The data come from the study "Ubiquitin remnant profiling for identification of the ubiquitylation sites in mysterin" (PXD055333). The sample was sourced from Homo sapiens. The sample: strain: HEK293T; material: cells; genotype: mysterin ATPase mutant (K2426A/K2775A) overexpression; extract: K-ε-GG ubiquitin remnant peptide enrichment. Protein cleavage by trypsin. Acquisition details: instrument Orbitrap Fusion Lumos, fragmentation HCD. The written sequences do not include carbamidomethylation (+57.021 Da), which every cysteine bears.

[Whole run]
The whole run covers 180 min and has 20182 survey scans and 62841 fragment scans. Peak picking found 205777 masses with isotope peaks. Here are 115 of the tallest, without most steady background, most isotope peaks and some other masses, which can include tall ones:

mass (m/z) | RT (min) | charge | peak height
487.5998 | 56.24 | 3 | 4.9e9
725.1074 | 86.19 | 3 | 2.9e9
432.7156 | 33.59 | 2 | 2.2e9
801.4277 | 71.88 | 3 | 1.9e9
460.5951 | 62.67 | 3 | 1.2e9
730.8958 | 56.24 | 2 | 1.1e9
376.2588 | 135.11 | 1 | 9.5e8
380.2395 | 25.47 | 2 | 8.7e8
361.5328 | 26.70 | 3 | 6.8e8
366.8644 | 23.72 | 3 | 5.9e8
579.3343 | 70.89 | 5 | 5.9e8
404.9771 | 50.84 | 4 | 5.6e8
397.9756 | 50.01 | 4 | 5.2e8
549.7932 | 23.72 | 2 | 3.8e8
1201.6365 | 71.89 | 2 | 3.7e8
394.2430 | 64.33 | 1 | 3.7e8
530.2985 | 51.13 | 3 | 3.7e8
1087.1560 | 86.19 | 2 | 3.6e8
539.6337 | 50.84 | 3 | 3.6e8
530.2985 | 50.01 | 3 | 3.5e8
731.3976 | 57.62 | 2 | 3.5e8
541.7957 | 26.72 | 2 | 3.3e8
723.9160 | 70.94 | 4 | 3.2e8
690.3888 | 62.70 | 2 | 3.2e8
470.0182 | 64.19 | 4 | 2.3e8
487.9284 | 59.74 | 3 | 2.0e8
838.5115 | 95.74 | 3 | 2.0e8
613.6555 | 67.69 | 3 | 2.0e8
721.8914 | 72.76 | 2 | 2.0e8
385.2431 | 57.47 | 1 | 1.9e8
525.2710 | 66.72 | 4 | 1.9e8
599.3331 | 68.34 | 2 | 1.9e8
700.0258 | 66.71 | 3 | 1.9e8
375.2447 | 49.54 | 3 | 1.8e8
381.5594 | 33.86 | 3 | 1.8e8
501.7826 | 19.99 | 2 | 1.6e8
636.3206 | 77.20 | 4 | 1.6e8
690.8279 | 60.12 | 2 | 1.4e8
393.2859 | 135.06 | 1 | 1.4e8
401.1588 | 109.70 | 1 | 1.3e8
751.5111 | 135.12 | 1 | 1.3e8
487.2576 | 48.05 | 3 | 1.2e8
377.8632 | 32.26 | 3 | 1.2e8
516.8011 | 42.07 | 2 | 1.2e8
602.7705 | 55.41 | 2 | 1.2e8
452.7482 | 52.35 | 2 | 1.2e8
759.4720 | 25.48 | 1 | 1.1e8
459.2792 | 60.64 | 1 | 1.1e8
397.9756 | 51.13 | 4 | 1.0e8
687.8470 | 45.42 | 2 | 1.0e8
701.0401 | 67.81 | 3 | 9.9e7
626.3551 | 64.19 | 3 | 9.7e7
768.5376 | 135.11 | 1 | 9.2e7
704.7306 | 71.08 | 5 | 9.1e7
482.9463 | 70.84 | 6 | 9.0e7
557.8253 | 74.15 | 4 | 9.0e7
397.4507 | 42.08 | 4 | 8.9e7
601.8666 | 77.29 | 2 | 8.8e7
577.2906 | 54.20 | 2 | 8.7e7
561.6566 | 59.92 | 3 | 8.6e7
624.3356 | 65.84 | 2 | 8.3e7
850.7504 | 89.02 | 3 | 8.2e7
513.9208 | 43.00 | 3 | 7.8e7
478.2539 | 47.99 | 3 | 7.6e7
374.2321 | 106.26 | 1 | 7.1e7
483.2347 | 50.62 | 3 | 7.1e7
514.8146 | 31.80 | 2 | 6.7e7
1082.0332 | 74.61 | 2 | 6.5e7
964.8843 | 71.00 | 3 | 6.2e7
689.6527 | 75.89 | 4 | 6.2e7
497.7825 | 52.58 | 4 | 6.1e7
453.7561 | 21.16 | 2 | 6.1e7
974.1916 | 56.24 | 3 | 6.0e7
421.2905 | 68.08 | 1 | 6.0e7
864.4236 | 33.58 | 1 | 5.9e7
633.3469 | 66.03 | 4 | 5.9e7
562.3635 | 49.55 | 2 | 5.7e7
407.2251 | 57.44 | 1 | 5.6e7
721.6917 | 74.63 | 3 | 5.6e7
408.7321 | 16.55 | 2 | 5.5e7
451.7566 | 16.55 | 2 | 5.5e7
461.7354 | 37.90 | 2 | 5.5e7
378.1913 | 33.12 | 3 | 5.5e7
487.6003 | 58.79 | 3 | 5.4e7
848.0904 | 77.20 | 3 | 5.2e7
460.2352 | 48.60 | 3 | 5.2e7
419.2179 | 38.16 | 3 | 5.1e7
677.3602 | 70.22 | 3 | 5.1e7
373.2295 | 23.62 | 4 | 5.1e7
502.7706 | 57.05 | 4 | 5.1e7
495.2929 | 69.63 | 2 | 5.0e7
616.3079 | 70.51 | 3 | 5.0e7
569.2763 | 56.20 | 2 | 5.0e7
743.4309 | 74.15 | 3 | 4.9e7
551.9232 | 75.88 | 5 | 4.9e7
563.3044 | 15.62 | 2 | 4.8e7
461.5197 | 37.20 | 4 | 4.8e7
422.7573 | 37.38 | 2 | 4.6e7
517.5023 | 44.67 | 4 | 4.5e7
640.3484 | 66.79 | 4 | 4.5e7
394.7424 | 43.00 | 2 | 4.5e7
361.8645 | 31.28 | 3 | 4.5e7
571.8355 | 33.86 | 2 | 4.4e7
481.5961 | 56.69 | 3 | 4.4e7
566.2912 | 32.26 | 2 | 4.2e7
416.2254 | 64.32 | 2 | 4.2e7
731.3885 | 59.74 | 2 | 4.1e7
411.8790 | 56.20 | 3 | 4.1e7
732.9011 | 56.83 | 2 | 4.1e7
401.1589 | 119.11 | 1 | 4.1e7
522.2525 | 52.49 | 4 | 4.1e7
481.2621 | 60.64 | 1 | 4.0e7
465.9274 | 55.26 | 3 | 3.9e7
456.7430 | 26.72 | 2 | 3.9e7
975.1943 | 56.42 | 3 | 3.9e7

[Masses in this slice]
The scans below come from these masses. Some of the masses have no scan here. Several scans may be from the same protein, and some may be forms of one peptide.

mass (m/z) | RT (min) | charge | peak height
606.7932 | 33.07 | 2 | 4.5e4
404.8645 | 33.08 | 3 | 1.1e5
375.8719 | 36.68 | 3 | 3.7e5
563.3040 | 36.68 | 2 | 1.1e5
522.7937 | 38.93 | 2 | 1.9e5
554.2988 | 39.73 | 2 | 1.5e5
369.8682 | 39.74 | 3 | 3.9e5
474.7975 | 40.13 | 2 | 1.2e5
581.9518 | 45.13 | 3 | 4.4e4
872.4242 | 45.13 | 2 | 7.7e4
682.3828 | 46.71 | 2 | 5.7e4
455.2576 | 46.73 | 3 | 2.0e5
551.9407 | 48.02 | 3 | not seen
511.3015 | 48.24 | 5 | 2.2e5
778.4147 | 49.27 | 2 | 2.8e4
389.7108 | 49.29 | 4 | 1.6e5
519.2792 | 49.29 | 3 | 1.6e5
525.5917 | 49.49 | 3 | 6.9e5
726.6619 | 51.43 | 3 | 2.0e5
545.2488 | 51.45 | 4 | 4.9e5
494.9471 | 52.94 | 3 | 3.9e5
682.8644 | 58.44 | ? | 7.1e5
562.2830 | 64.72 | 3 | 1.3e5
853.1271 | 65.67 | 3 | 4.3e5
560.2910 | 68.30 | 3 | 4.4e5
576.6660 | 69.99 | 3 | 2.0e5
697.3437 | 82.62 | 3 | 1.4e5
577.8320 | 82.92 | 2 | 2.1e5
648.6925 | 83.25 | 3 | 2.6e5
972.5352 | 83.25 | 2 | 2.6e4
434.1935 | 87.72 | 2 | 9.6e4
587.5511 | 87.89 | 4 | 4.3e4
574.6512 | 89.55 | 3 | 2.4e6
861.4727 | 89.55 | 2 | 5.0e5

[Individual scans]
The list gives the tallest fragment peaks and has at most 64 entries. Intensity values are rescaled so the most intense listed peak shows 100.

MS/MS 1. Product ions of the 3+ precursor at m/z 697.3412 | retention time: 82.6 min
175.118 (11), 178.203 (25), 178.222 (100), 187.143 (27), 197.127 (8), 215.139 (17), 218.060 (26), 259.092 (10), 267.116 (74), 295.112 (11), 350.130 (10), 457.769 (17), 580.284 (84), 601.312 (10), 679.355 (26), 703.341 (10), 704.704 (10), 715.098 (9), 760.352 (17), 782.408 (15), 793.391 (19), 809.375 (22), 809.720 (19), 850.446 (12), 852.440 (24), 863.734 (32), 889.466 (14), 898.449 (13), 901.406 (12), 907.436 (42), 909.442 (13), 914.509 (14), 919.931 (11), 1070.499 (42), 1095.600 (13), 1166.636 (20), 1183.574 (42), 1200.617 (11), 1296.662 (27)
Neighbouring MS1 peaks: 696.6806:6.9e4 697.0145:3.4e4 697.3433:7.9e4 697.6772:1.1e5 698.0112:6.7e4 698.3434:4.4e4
Candidates:
* MYDAAK[+114.0429]LLYNNVSNFGR (high)
Matched peaks:
| m/z | ion |
|---|---|
| 175.118 | y1 +R |
| 580.284 | y5 |
| 679.355 | y6 +V |
| 793.391 | y7 +N |
| 1070.499 | y9 +YN |
| 1296.662 | y11 +LL |
| 898.449 | y15++ |
| 295.112 | b2 +MY |
| 907.436 | b7 |
| 1183.574 | b9 +LY |
| 889.466 | y15-H2O++ |
| 267.116 | a2 |

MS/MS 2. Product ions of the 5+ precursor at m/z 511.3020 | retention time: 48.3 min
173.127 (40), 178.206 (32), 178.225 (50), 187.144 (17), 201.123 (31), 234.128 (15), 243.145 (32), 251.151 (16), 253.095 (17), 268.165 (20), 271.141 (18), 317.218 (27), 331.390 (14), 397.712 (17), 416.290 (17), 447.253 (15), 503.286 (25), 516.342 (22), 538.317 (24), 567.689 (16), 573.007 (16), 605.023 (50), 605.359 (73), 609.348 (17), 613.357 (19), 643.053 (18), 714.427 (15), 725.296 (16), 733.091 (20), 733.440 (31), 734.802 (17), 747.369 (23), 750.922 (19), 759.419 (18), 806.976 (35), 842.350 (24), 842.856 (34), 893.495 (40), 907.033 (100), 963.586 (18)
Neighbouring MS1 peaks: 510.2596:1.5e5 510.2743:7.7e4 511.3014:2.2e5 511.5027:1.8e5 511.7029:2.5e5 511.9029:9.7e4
Candidates: unknown

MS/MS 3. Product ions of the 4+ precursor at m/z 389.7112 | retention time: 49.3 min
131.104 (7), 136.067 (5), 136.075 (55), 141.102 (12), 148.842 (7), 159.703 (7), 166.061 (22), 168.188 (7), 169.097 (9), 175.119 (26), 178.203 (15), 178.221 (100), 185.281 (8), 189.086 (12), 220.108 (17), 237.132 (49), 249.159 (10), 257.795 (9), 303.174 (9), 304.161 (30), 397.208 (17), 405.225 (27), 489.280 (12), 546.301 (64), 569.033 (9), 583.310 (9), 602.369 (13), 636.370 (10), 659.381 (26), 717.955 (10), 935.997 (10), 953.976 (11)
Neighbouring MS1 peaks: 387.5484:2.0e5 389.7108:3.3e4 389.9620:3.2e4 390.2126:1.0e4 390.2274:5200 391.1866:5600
Candidates:
* VHPALDTYIK[+114.0429]ER (high)
Matched peaks:
| m/z | ion |
|---|---|
| 175.119 | y1 +R |
| 304.161 | y2 +E |
| 546.301 | y3 +K[+114.0429] |
| 659.381 | y4 +I |
| 237.132 | b2 +VH |
| 405.225 | b4 +PA |
| 141.102 | internal PA-CO |
| 169.097 | internal PA |
| 397.208 | internal PALD |
| 136.075 | Y immonium |

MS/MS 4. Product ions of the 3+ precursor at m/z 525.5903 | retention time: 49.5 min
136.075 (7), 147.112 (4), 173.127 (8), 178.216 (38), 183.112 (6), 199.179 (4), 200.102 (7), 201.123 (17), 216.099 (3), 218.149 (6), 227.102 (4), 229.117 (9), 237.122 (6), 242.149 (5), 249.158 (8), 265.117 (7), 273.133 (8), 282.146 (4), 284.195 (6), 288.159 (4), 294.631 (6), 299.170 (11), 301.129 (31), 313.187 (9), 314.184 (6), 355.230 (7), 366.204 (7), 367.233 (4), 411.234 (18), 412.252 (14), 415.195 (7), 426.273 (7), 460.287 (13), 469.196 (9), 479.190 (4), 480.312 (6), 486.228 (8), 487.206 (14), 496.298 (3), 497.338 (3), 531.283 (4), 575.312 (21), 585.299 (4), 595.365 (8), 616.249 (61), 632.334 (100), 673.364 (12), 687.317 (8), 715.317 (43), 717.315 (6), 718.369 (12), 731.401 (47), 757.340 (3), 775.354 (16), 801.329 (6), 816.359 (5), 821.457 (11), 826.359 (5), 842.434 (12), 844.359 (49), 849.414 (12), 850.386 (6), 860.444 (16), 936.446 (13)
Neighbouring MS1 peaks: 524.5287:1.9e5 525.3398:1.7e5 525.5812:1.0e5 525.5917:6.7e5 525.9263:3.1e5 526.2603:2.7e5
Candidates:
* HYWEVEVGDK[+114.0429]AK (high)
Matched peaks:
| m/z | ion |
|---|---|
| 147.112 | y1 +K |
| 218.149 | y2 +A |
| 460.287 | y3 +K[+114.0429] |
| 575.312 | y4 +D |
| 288.159 | y4++ |
| 632.334 | y5 +G |
| 731.401 | y6 +V |
| 366.204 | y6++ |
| 860.444 | y7 +E |
| 301.129 | b2 +HY |
| 487.206 | b3 +W |
| 616.249 | b4 +E |
| 715.317 | b5 +V |
| 844.359 | b6 +E |
| 201.123 | y2-NH3 |
| 842.434 | y7-H2O |
| 469.196 | b3-H2O |
| 273.133 | a2 |
| 687.317 | a5 |
| 816.359 | a6 |
| 229.117 | internal EV |
| 314.184 | internal K[+114.0429]A |
| 415.195 | internal WEV |
| 479.190 | internal YWE |
| 486.228 | internal GDK[+114.0429]A |
| 136.075 | Y immonium |

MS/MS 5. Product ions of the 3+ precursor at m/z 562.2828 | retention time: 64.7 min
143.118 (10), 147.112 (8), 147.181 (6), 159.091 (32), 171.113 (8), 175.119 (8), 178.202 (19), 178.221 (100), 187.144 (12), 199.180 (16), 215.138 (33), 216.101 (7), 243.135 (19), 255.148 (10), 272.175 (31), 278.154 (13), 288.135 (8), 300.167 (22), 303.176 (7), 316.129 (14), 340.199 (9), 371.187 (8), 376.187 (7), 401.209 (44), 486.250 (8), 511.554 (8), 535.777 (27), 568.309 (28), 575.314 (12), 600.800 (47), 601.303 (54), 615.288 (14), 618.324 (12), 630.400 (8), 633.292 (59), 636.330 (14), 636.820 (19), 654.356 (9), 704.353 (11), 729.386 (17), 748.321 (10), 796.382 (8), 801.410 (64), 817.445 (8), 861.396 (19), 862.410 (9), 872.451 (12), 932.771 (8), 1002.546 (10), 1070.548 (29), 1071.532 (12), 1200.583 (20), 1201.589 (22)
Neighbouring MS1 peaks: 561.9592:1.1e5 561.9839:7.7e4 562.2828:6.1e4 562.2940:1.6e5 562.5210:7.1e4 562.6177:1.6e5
Candidates:
* WLWEPTAPEKGK[+114.0429]E (medium)
* WLWEPTAPEK[+114.0429]GKE (very low)
Localization is not certain.
Matched peaks (first sequence):
| m/z | ion |
|---|---|
| 575.314 | y4 |
| 704.353 | y5 +E |
| 801.410 | y6 +P |
| 401.209 | y6++ |
| 872.451 | y7 +A |
| 1070.548 | y9 +PT |
| 535.777 | y9++ |
| 300.167 | b2 +WL |
| 486.250 | b3 +W |
| 615.288 | b4 +E |
| 272.175 | a2 |
| 654.356 | internal PEKGK[+114.0429] |
| 159.091 | W immonium |

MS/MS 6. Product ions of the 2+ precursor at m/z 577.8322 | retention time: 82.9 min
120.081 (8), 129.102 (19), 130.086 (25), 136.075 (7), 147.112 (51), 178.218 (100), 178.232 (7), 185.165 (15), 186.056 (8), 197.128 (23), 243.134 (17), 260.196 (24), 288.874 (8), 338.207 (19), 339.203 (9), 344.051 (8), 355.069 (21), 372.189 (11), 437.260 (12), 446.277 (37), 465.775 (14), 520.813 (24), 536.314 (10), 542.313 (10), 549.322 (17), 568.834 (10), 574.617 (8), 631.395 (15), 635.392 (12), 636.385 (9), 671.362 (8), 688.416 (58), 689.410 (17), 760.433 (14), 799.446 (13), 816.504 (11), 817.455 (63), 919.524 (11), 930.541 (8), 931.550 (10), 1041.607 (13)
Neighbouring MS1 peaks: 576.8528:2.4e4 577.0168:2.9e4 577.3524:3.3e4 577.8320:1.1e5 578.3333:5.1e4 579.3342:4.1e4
Candidates:
* [-17.0265]-QLLEK[+114.0429]WLK (high)
Matched peaks:
| m/z | ion |
|---|---|
| 147.112 | y1 +K |
| 260.196 | y2 +L |
| 446.277 | y3 +W |
| 688.416 | y4 +K[+114.0429] |
| 817.455 | y5 +E |
| 930.541 | y6 +L |
| 465.775 | y6++ |
| 338.207 | b3 +[-17.0265]-QLL |
| 129.102 | y1-H2O |
| 130.086 | y1-NH3 |
| 799.446 | y5-H2O |
| 197.128 | a2 |
| 568.834 | precursor-H2O++ |
| 243.134 | internal LE |
| 372.189 | internal EK[+114.0429] |
| 931.550 | y6 isotope |

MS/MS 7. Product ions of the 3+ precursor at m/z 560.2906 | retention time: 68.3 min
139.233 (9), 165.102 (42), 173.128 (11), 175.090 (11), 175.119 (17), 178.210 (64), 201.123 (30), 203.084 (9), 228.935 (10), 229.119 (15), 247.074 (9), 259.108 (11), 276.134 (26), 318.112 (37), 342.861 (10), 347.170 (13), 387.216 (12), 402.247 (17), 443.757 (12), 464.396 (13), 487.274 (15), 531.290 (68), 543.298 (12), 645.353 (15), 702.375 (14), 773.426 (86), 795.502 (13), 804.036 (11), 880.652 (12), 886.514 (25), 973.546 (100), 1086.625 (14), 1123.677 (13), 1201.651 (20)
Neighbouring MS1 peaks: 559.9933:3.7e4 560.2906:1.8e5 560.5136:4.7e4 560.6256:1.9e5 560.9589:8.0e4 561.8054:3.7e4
Candidates:
* FQAMDISLK[+114.0429]ENLR (high)
Matched peaks:
| m/z | ion |
|---|---|
| 175.119 | y1 +R |
| 402.247 | y3 +NL |
| 531.290 | y4 +E |
| 773.426 | y5 +K[+114.0429] |
| 387.216 | y5++ |
| 886.514 | y6 +L |
| 443.757 | y6++ |
| 973.546 | y7 +S |
| 487.274 | y7++ |
| 1086.625 | y8 +I |
| 1201.651 | y9 +D |
| 702.375 | y11++ +AM |
| 276.134 | b2 +FQ |
| 347.170 | b3 +A |
| 259.108 | b2-NH3 |
| 173.128 | internal IS-CO |
| 175.090 | internal AM-CO |
| 201.123 | internal IS |
| 203.084 | internal AM |
| 229.119 | internal DI |
| 247.074 | internal MD |
| 318.112 | internal AMD |

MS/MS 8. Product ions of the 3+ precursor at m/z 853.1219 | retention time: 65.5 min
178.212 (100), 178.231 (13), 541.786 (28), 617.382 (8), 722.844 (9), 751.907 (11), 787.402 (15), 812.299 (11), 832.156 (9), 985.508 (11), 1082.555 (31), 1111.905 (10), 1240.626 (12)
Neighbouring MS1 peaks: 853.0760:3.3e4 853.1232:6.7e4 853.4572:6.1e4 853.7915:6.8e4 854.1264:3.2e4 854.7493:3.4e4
Candidates:
* GQAGGK[+114.0429]LHIIEVGTPPTGNQPFPK (low)
Matched peaks:
| m/z | ion |
|---|---|
| 787.402 | y7 |
| 985.508 | y9 +PT |
| 1082.555 | y10 +P |
| 541.786 | y10++ |
| 1240.626 | y12 +GT |

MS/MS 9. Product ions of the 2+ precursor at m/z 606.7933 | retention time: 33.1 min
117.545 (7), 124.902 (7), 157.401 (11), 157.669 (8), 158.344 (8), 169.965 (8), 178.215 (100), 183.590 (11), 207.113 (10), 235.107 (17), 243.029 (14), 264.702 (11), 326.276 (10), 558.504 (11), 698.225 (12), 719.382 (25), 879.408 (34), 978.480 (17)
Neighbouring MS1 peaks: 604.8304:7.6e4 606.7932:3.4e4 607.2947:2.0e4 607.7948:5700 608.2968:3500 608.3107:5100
Candidates:
* SFVCSTK[+114.0429]NR (fairly high)
Matched peaks:
| m/z | ion |
|---|---|
| 719.382 | y5 |
| 879.408 | y6 +C |
| 978.480 | y7 +V |
| 235.107 | b2 +SF |
| 207.113 | a2 |

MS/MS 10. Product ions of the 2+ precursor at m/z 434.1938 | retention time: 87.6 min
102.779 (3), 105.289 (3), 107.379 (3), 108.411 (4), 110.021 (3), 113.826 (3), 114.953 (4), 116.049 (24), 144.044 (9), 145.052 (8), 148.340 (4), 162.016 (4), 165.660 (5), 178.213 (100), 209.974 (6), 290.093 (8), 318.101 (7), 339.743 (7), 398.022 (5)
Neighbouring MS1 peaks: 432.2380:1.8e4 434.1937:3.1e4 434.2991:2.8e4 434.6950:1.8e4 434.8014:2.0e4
Candidates: no confident match

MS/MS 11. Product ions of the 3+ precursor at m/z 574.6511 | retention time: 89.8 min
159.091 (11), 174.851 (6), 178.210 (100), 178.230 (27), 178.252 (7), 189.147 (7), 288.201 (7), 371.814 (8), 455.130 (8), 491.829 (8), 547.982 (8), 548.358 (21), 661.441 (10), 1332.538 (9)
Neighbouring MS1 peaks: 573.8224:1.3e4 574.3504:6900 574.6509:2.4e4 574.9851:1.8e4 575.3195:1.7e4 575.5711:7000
Candidates:
* K[+114.0429]VGYTPDWIFLLR (fairly high)
Matched peaks:
| m/z | ion |
|---|---|
| 288.201 | y2 +LR |
| 548.358 | y4 +FL |
| 661.441 | y5 +I |
| 159.091 | W immonium |

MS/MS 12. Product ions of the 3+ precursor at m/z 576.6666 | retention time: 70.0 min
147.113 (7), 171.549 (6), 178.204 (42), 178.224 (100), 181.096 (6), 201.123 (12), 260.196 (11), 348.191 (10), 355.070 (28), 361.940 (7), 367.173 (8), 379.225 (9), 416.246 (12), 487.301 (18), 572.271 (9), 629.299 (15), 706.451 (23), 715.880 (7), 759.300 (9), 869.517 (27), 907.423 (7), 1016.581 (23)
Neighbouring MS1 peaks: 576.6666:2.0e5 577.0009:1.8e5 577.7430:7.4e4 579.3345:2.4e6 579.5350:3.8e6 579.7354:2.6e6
Candidates:
* K[+114.0429]QAAAKFYSFLVLK (low)
* KQAAAK[+114.0429]FYSFLVLK (very low)
Localization is not certain.
Matched peaks (first sequence):
| m/z | ion |
|---|---|
| 147.113 | y1 +K |
| 260.196 | y2 +L |
| 706.451 | y6 |
| 869.517 | y7 +Y |
| 1016.581 | y8 +F |
| 348.191 | b6-NH3++ |

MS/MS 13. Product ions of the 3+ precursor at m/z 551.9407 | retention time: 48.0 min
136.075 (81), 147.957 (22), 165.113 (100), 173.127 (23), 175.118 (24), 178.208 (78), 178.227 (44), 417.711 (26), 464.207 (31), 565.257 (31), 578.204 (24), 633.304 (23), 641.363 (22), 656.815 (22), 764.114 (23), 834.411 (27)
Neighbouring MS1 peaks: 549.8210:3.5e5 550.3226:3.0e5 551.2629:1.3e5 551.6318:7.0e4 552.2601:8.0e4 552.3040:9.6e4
Candidates:
* VK[+114.0429]EVAVADYTSSDR (fairly high)
Matched peaks:
| m/z | ion |
|---|---|
| 175.118 | y1 +R |
| 464.207 | y4 +SSD |
| 565.257 | y5 +T |
| 656.815 | y12++ |
| 641.363 | b5 |
| 136.075 | Y immonium |

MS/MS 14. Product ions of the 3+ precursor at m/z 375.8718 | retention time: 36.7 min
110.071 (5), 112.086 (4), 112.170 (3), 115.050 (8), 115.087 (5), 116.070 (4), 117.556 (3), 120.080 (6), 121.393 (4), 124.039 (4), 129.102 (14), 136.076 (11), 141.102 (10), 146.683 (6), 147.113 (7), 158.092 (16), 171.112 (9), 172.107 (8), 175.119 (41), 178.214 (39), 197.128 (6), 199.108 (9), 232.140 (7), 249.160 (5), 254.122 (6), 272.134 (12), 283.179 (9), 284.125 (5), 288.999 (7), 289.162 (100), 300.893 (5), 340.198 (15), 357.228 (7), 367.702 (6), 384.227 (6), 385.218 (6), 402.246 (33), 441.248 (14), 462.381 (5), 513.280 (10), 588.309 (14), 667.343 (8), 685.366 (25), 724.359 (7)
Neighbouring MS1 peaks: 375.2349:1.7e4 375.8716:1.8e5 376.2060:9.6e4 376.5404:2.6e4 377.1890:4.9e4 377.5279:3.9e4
Candidates:
* TPK[+114.0429]PGELGGR (high)
Matched peaks:
| m/z | ion |
|---|---|
| 175.119 | y1 +R |
| 232.140 | y2 +G |
| 289.162 | y3 +G |
| 402.246 | y4 +L |
| 588.309 | y6 +GE |
| 685.366 | y7 +P |
| 199.108 | b2 +TP |
| 441.248 | b3 +K[+114.0429] |
| 724.359 | b6 +PGE |
| 158.092 | y1-NH3 |
| 272.134 | y3-NH3 |
| 385.218 | y4-NH3 |
| 513.280 | y5-H2O |
| 171.112 | a2 |
| 115.050 | internal GG |
| 284.125 | internal PGE |
| 340.198 | internal PK[+114.0429] |
| 112.086 | R-NH3 immonium |

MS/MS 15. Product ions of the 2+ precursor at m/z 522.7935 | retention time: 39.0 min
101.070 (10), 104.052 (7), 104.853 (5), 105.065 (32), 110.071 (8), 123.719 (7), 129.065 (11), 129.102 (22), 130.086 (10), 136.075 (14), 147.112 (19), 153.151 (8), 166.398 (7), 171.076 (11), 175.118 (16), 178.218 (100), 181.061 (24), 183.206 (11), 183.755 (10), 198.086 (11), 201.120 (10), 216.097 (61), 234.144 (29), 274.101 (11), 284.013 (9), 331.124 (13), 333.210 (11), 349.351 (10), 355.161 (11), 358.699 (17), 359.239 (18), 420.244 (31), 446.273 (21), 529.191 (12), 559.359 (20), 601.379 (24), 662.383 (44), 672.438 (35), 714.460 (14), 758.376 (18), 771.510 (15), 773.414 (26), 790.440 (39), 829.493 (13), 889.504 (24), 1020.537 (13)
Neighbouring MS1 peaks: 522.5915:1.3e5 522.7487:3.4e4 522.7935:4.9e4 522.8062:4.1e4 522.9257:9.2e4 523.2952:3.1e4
Candidates:
* AGSDLK[+114.0429]ALR (high)
Matched peaks:
| m/z | ion |
|---|---|
| 175.118 | y1 +R |
| 359.239 | y3 +AL |
| 601.379 | y4 +K[+114.0429] |
| 714.460 | y5 +L |
| 829.493 | y6 +D |
| 129.065 | b2 +AG |
| 216.097 | b3 +S |
| 331.124 | b4 +D |
| 198.086 | b3-H2O |
| 101.070 | a2 |

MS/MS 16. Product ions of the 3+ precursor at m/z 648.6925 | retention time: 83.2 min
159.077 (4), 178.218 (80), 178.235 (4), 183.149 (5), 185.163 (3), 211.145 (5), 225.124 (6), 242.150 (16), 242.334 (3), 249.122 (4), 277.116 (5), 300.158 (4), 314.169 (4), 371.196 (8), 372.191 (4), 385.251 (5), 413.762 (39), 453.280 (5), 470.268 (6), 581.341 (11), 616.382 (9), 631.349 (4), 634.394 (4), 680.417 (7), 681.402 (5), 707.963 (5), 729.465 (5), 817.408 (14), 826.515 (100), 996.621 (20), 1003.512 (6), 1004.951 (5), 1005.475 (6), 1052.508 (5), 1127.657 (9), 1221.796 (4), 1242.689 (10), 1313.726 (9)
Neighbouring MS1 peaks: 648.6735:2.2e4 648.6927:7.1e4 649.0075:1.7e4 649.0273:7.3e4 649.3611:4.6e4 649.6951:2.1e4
Candidates:
* LQEFLADMGLPLK[+114.0429]QVK (fairly high)
* LQEFLADMGLPLKQVK[+114.0429] (very low)
Localization is not certain.
Matched peaks (first sequence):
| m/z | ion |
|---|---|
| 616.382 | y4 |
| 729.465 | y5 +L |
| 826.515 | y6 +P |
| 413.762 | y6++ |
| 996.621 | y8 +GL |
| 1127.657 | y9 +M |
| 1242.689 | y10 +D |
| 1313.726 | y11 +A |
| 242.150 | b2 +LQ |
| 371.196 | b3 +E |
| 631.349 | b5 +FL |
| 817.408 | b7 +AD |
| 1005.475 | b9 +MG |
| 225.124 | b2-NH3 |
| 183.149 | internal LP-CO |
| 211.145 | internal LP |
| 249.122 | internal EF-CO |
| 277.116 | internal EF |
| 300.158 | internal LAD |
| 453.280 | internal PLK[+114.0429] |
| 581.341 | internal PLK[+114.0429]Q |

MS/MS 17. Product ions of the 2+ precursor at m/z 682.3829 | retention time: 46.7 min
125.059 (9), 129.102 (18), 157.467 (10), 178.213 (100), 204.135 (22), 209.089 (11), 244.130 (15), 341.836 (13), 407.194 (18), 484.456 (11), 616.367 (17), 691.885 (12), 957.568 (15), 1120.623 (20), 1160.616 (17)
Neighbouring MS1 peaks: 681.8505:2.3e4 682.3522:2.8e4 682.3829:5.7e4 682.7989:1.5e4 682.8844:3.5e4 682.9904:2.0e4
Candidates:
* DKYVK[+114.0429]GLIEGK (fairly high)
Matched peaks:
| m/z | ion |
|---|---|
| 204.135 | y2 +GK |
| 616.367 | y6 |
| 957.568 | y8 +VK[+114.0429] |
| 1120.623 | y9 +Y |
| 244.130 | b2 +DK |
| 407.194 | b3 +Y |
| 1160.616 | b9 |
| 129.102 | y1-H2O |

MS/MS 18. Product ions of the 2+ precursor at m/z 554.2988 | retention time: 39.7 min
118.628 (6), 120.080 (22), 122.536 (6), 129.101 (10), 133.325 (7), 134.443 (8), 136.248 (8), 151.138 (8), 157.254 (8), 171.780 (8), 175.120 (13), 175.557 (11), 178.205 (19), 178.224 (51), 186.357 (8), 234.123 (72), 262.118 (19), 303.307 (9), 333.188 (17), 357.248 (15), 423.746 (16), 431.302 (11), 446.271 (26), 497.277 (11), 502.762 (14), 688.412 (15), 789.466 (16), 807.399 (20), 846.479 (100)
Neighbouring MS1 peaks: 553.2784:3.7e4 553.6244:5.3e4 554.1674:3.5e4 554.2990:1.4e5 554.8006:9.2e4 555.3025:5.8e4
Candidates:
* NFGTK[+114.0429]ISAR (high)
Matched peaks:
| m/z | ion |
|---|---|
| 175.120 | y1 +R |
| 333.188 | y3 +SA |
| 446.271 | y4 +I |
| 688.412 | y5 +K[+114.0429] |
| 789.466 | y6 +T |
| 846.479 | y7 +G |
| 423.746 | y7++ |
| 497.277 | y8++ +F |
| 262.118 | b2 +NF |
| 234.123 | a2 |
| 120.080 | F immonium |

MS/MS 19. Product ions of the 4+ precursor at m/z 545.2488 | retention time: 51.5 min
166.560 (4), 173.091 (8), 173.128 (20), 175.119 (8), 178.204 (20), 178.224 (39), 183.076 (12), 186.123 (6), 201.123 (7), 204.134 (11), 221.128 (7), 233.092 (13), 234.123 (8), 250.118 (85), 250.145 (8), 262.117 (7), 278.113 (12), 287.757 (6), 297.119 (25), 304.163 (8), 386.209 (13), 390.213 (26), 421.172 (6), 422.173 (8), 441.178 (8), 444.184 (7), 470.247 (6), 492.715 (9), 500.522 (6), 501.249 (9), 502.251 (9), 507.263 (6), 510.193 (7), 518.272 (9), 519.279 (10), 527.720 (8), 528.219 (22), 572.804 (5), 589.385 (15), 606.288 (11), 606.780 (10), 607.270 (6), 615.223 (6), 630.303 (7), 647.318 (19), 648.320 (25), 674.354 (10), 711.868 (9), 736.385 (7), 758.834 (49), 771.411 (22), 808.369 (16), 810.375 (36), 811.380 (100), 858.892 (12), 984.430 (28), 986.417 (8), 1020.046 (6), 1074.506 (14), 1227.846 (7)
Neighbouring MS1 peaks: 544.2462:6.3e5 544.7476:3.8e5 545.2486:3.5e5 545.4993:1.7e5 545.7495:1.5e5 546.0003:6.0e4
Candidates:
* EANFTVSSMHGDMPQK[+114.0429]ER (high)
Matched peaks:
| m/z | ion |
|---|---|
| 175.119 | y1 +R |
| 304.163 | y2 +E |
| 674.354 | y4 +QK[+114.0429] |
| 771.411 | y5 +P |
| 386.209 | y5++ |
| 1074.506 | y8 +GDM |
| 606.288 | y9++ +H |
| 758.834 | y12++ +SSM |
| 808.369 | y13++ +V |
| 858.892 | y14++ +T |
| 183.076 | b2-H2O |
| 297.119 | b3-H2O |
| 444.184 | b4-H2O |
| 173.091 | a2 |
Probably mixed in: NYYEQWGK, 2+, precursor 544.25. Ions: y2 204.134, b2 278.113, y3 390.213, b3 441.178, y4 518.272, y5 647.318, y6 810.375

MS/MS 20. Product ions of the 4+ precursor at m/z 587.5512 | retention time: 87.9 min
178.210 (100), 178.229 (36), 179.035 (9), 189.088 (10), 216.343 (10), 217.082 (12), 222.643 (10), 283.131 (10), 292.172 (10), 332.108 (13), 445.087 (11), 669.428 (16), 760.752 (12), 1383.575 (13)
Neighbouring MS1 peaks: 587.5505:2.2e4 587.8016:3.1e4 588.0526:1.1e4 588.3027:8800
Candidates:
* SEDISK[+114.0429]FDWLDLDPLSKPK (low)
Matched peaks:
| m/z | ion |
|---|---|
| 669.428 | y6 |
| 217.082 | b2 +SE |
| 332.108 | b3 +D |
| 189.088 | a2 |

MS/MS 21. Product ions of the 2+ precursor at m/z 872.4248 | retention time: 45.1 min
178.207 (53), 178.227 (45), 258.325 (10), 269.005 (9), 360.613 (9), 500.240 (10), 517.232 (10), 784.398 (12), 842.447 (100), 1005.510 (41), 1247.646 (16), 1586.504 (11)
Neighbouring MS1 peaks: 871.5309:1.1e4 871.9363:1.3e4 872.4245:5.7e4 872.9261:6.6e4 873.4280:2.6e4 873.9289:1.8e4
Candidates:
* [-17.0265]-QQEQK[+114.0429]YPQGVASQR (fairly high)
Matched peaks:
| m/z | ion |
|---|---|
| 842.447 | y8 |
| 1005.510 | y9 +Y |
| 1247.646 | y10 +K[+114.0429] |
| 500.240 | b7++ |

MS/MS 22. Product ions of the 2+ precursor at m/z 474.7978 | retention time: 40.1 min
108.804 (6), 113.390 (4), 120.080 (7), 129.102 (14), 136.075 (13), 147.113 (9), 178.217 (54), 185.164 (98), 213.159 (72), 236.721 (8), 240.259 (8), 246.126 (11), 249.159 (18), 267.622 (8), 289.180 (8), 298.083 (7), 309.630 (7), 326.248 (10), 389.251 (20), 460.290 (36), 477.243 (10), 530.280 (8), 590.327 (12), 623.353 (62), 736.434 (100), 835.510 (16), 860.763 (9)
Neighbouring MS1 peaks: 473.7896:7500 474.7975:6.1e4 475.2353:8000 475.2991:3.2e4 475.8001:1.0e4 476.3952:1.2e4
Candidates:
* IVLYAK[+114.0429]K (high)
Matched peaks:
| m/z | ion |
|---|---|
| 147.113 | y1 +K |
| 389.251 | y2 +K[+114.0429] |
| 460.290 | y3 +A |
| 623.353 | y4 +Y |
| 736.434 | y5 +L |
| 835.510 | y6 +V |
| 213.159 | b2 +IV |
| 326.248 | b3 +L |
| 129.102 | y1-H2O |
| 185.164 | a2 |
| 477.243 | internal YAK[+114.0429] |
| 590.327 | internal LYAK[+114.0429] |
| 136.075 | Y immonium |

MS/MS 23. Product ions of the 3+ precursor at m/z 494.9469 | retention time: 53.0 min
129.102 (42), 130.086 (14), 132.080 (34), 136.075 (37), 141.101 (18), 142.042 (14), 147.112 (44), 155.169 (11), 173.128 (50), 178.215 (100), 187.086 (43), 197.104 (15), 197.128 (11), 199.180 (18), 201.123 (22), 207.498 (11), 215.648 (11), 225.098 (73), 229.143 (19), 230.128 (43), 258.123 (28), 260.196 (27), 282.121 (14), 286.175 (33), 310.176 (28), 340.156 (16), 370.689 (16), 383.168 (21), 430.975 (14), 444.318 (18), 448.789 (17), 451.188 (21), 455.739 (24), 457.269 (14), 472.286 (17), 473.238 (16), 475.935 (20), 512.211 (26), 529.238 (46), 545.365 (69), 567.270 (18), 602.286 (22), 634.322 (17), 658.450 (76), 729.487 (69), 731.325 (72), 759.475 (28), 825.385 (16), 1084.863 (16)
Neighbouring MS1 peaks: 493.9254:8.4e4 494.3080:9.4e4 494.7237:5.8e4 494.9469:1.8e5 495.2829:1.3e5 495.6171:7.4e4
Candidates:
* SHGTEK[+114.0429]ALTALLK (high)
Matched peaks:
| m/z | ion |
|---|---|
| 147.112 | y1 +K |
| 260.196 | y2 +L |
| 444.318 | y4 +AL |
| 545.365 | y5 +T |
| 658.450 | y6 +L |
| 729.487 | y7 +A |
| 225.098 | b2 +SH |
| 282.121 | b3 +G |
| 383.168 | b4 +T |
| 512.211 | b5 +E |
| 825.385 | b7 +K[+114.0429]A |
| 129.102 | y1-H2O |
| 130.086 | y1-NH3 |
| 197.104 | a2 |
| 286.175 | internal ALT |
| 473.238 | internal TEK[+114.0429] |

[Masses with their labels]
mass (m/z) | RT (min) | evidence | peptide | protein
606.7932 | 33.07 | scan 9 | SFVCSTK[+114.0429]NR | CDC45
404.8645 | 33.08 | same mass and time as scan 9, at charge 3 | SFVCSTK[+114.0429]NR | CDC45
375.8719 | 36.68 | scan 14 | TPK[+114.0429]PGELGGR | NGLY1
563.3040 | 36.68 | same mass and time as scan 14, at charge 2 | TPK[+114.0429]PGELGGR | NGLY1
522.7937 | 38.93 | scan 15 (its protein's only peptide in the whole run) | AGSDLK[+114.0429]ALR | RPP30 (rests on one peptide)
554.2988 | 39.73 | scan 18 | NFGTK[+114.0429]ISAR | PFKP
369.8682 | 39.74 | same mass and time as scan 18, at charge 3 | NFGTK[+114.0429]ISAR | PFKP
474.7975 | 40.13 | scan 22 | IVLYAK[+114.0429]K | CLTC (or a close relative)
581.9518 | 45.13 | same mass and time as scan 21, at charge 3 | [-17.0265]-QQEQK[+114.0429]YPQGVASQR | IGF2BP2
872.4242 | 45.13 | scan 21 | [-17.0265]-QQEQK[+114.0429]YPQGVASQR | IGF2BP2
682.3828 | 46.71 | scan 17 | DKYVK[+114.0429]GLIEGK | ESYT1
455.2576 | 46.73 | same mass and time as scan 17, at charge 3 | DKYVK[+114.0429]GLIEGK | ESYT1
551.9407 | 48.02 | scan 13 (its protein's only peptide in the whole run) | VK[+114.0429]EVAVADYTSSDR | PLA2G6 (rests on one peptide)
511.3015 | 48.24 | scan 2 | unlabelled | -
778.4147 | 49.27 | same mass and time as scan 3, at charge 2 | VHPALDTYIK[+114.0429]ER | TEX264
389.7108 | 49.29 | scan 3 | VHPALDTYIK[+114.0429]ER | TEX264
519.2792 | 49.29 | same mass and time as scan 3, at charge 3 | VHPALDTYIK[+114.0429]ER | TEX264
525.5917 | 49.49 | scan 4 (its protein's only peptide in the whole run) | HYWEVEVGDK[+114.0429]AK | TRIM27 (rests on one peptide)
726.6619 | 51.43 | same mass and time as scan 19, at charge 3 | EANFTVSSMHGDMPQK[+114.0429]ER | EIF4A3
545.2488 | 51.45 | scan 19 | EANFTVSSMHGDMPQK[+114.0429]ER | EIF4A3
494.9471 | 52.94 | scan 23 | SHGTEK[+114.0429]ALTALLK | AARSD1
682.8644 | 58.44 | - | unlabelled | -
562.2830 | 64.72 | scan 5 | WLWEPTAPEKGK[+114.0429]E (site uncertain) | TEX264
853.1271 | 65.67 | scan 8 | GQAGGK[+114.0429]LHIIEVGTPPTGNQPFPK (uncertain) | CLTC, if the peptide is right
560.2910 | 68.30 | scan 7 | FQAMDISLK[+114.0429]ENLR | CDC45
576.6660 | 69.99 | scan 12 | K[+114.0429]QAAAKFYSFLVLK (site uncertain) | RAD21 (or a close relative)
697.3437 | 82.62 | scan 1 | MYDAAK[+114.0429]LLYNNVSNFGR | CLTC
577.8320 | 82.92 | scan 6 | [-17.0265]-QLLEK[+114.0429]WLK | CLTC (or a close relative)
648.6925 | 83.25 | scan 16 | LQEFLADMGLPLK[+114.0429]QVK (site uncertain) | CDC45
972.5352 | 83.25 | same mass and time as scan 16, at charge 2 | LQEFLADMGLPLK[+114.0429]QVK (site uncertain) | CDC45
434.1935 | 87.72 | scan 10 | unlabelled | -
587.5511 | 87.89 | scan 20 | SEDISK[+114.0429]FDWLDLDPLSKPK (uncertain) | PIK3C2A, if the peptide is right
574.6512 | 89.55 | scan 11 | K[+114.0429]VGYTPDWIFLLR | CLTC (or a close relative)
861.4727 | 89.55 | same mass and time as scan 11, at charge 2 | K[+114.0429]VGYTPDWIFLLR | CLTC (or a close relative)

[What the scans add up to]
- Scans 1, 6, 11 and 22: 4 peptides of Clathrin heavy chain 1 (CLTC, Q00610). These scans cover residues 446-453, 501-519 and 1210-1226 of its 1675 residues. 3 of the peptides could also come from a close relative. Scan 8 may belong here too.
- Scans 3 and 5: 2 peptides of Testis-expressed protein 264 (TEX264, Q9Y6I9). These scans cover residues 151-162 and 301-313 of its 313 residues.
- Scans 7, 9 and 16: 3 peptides of Cell division control protein 45 homolog (CDC45, O75419). These scans cover residues 311-326, 329-341 and 476-484 of its 566 residues.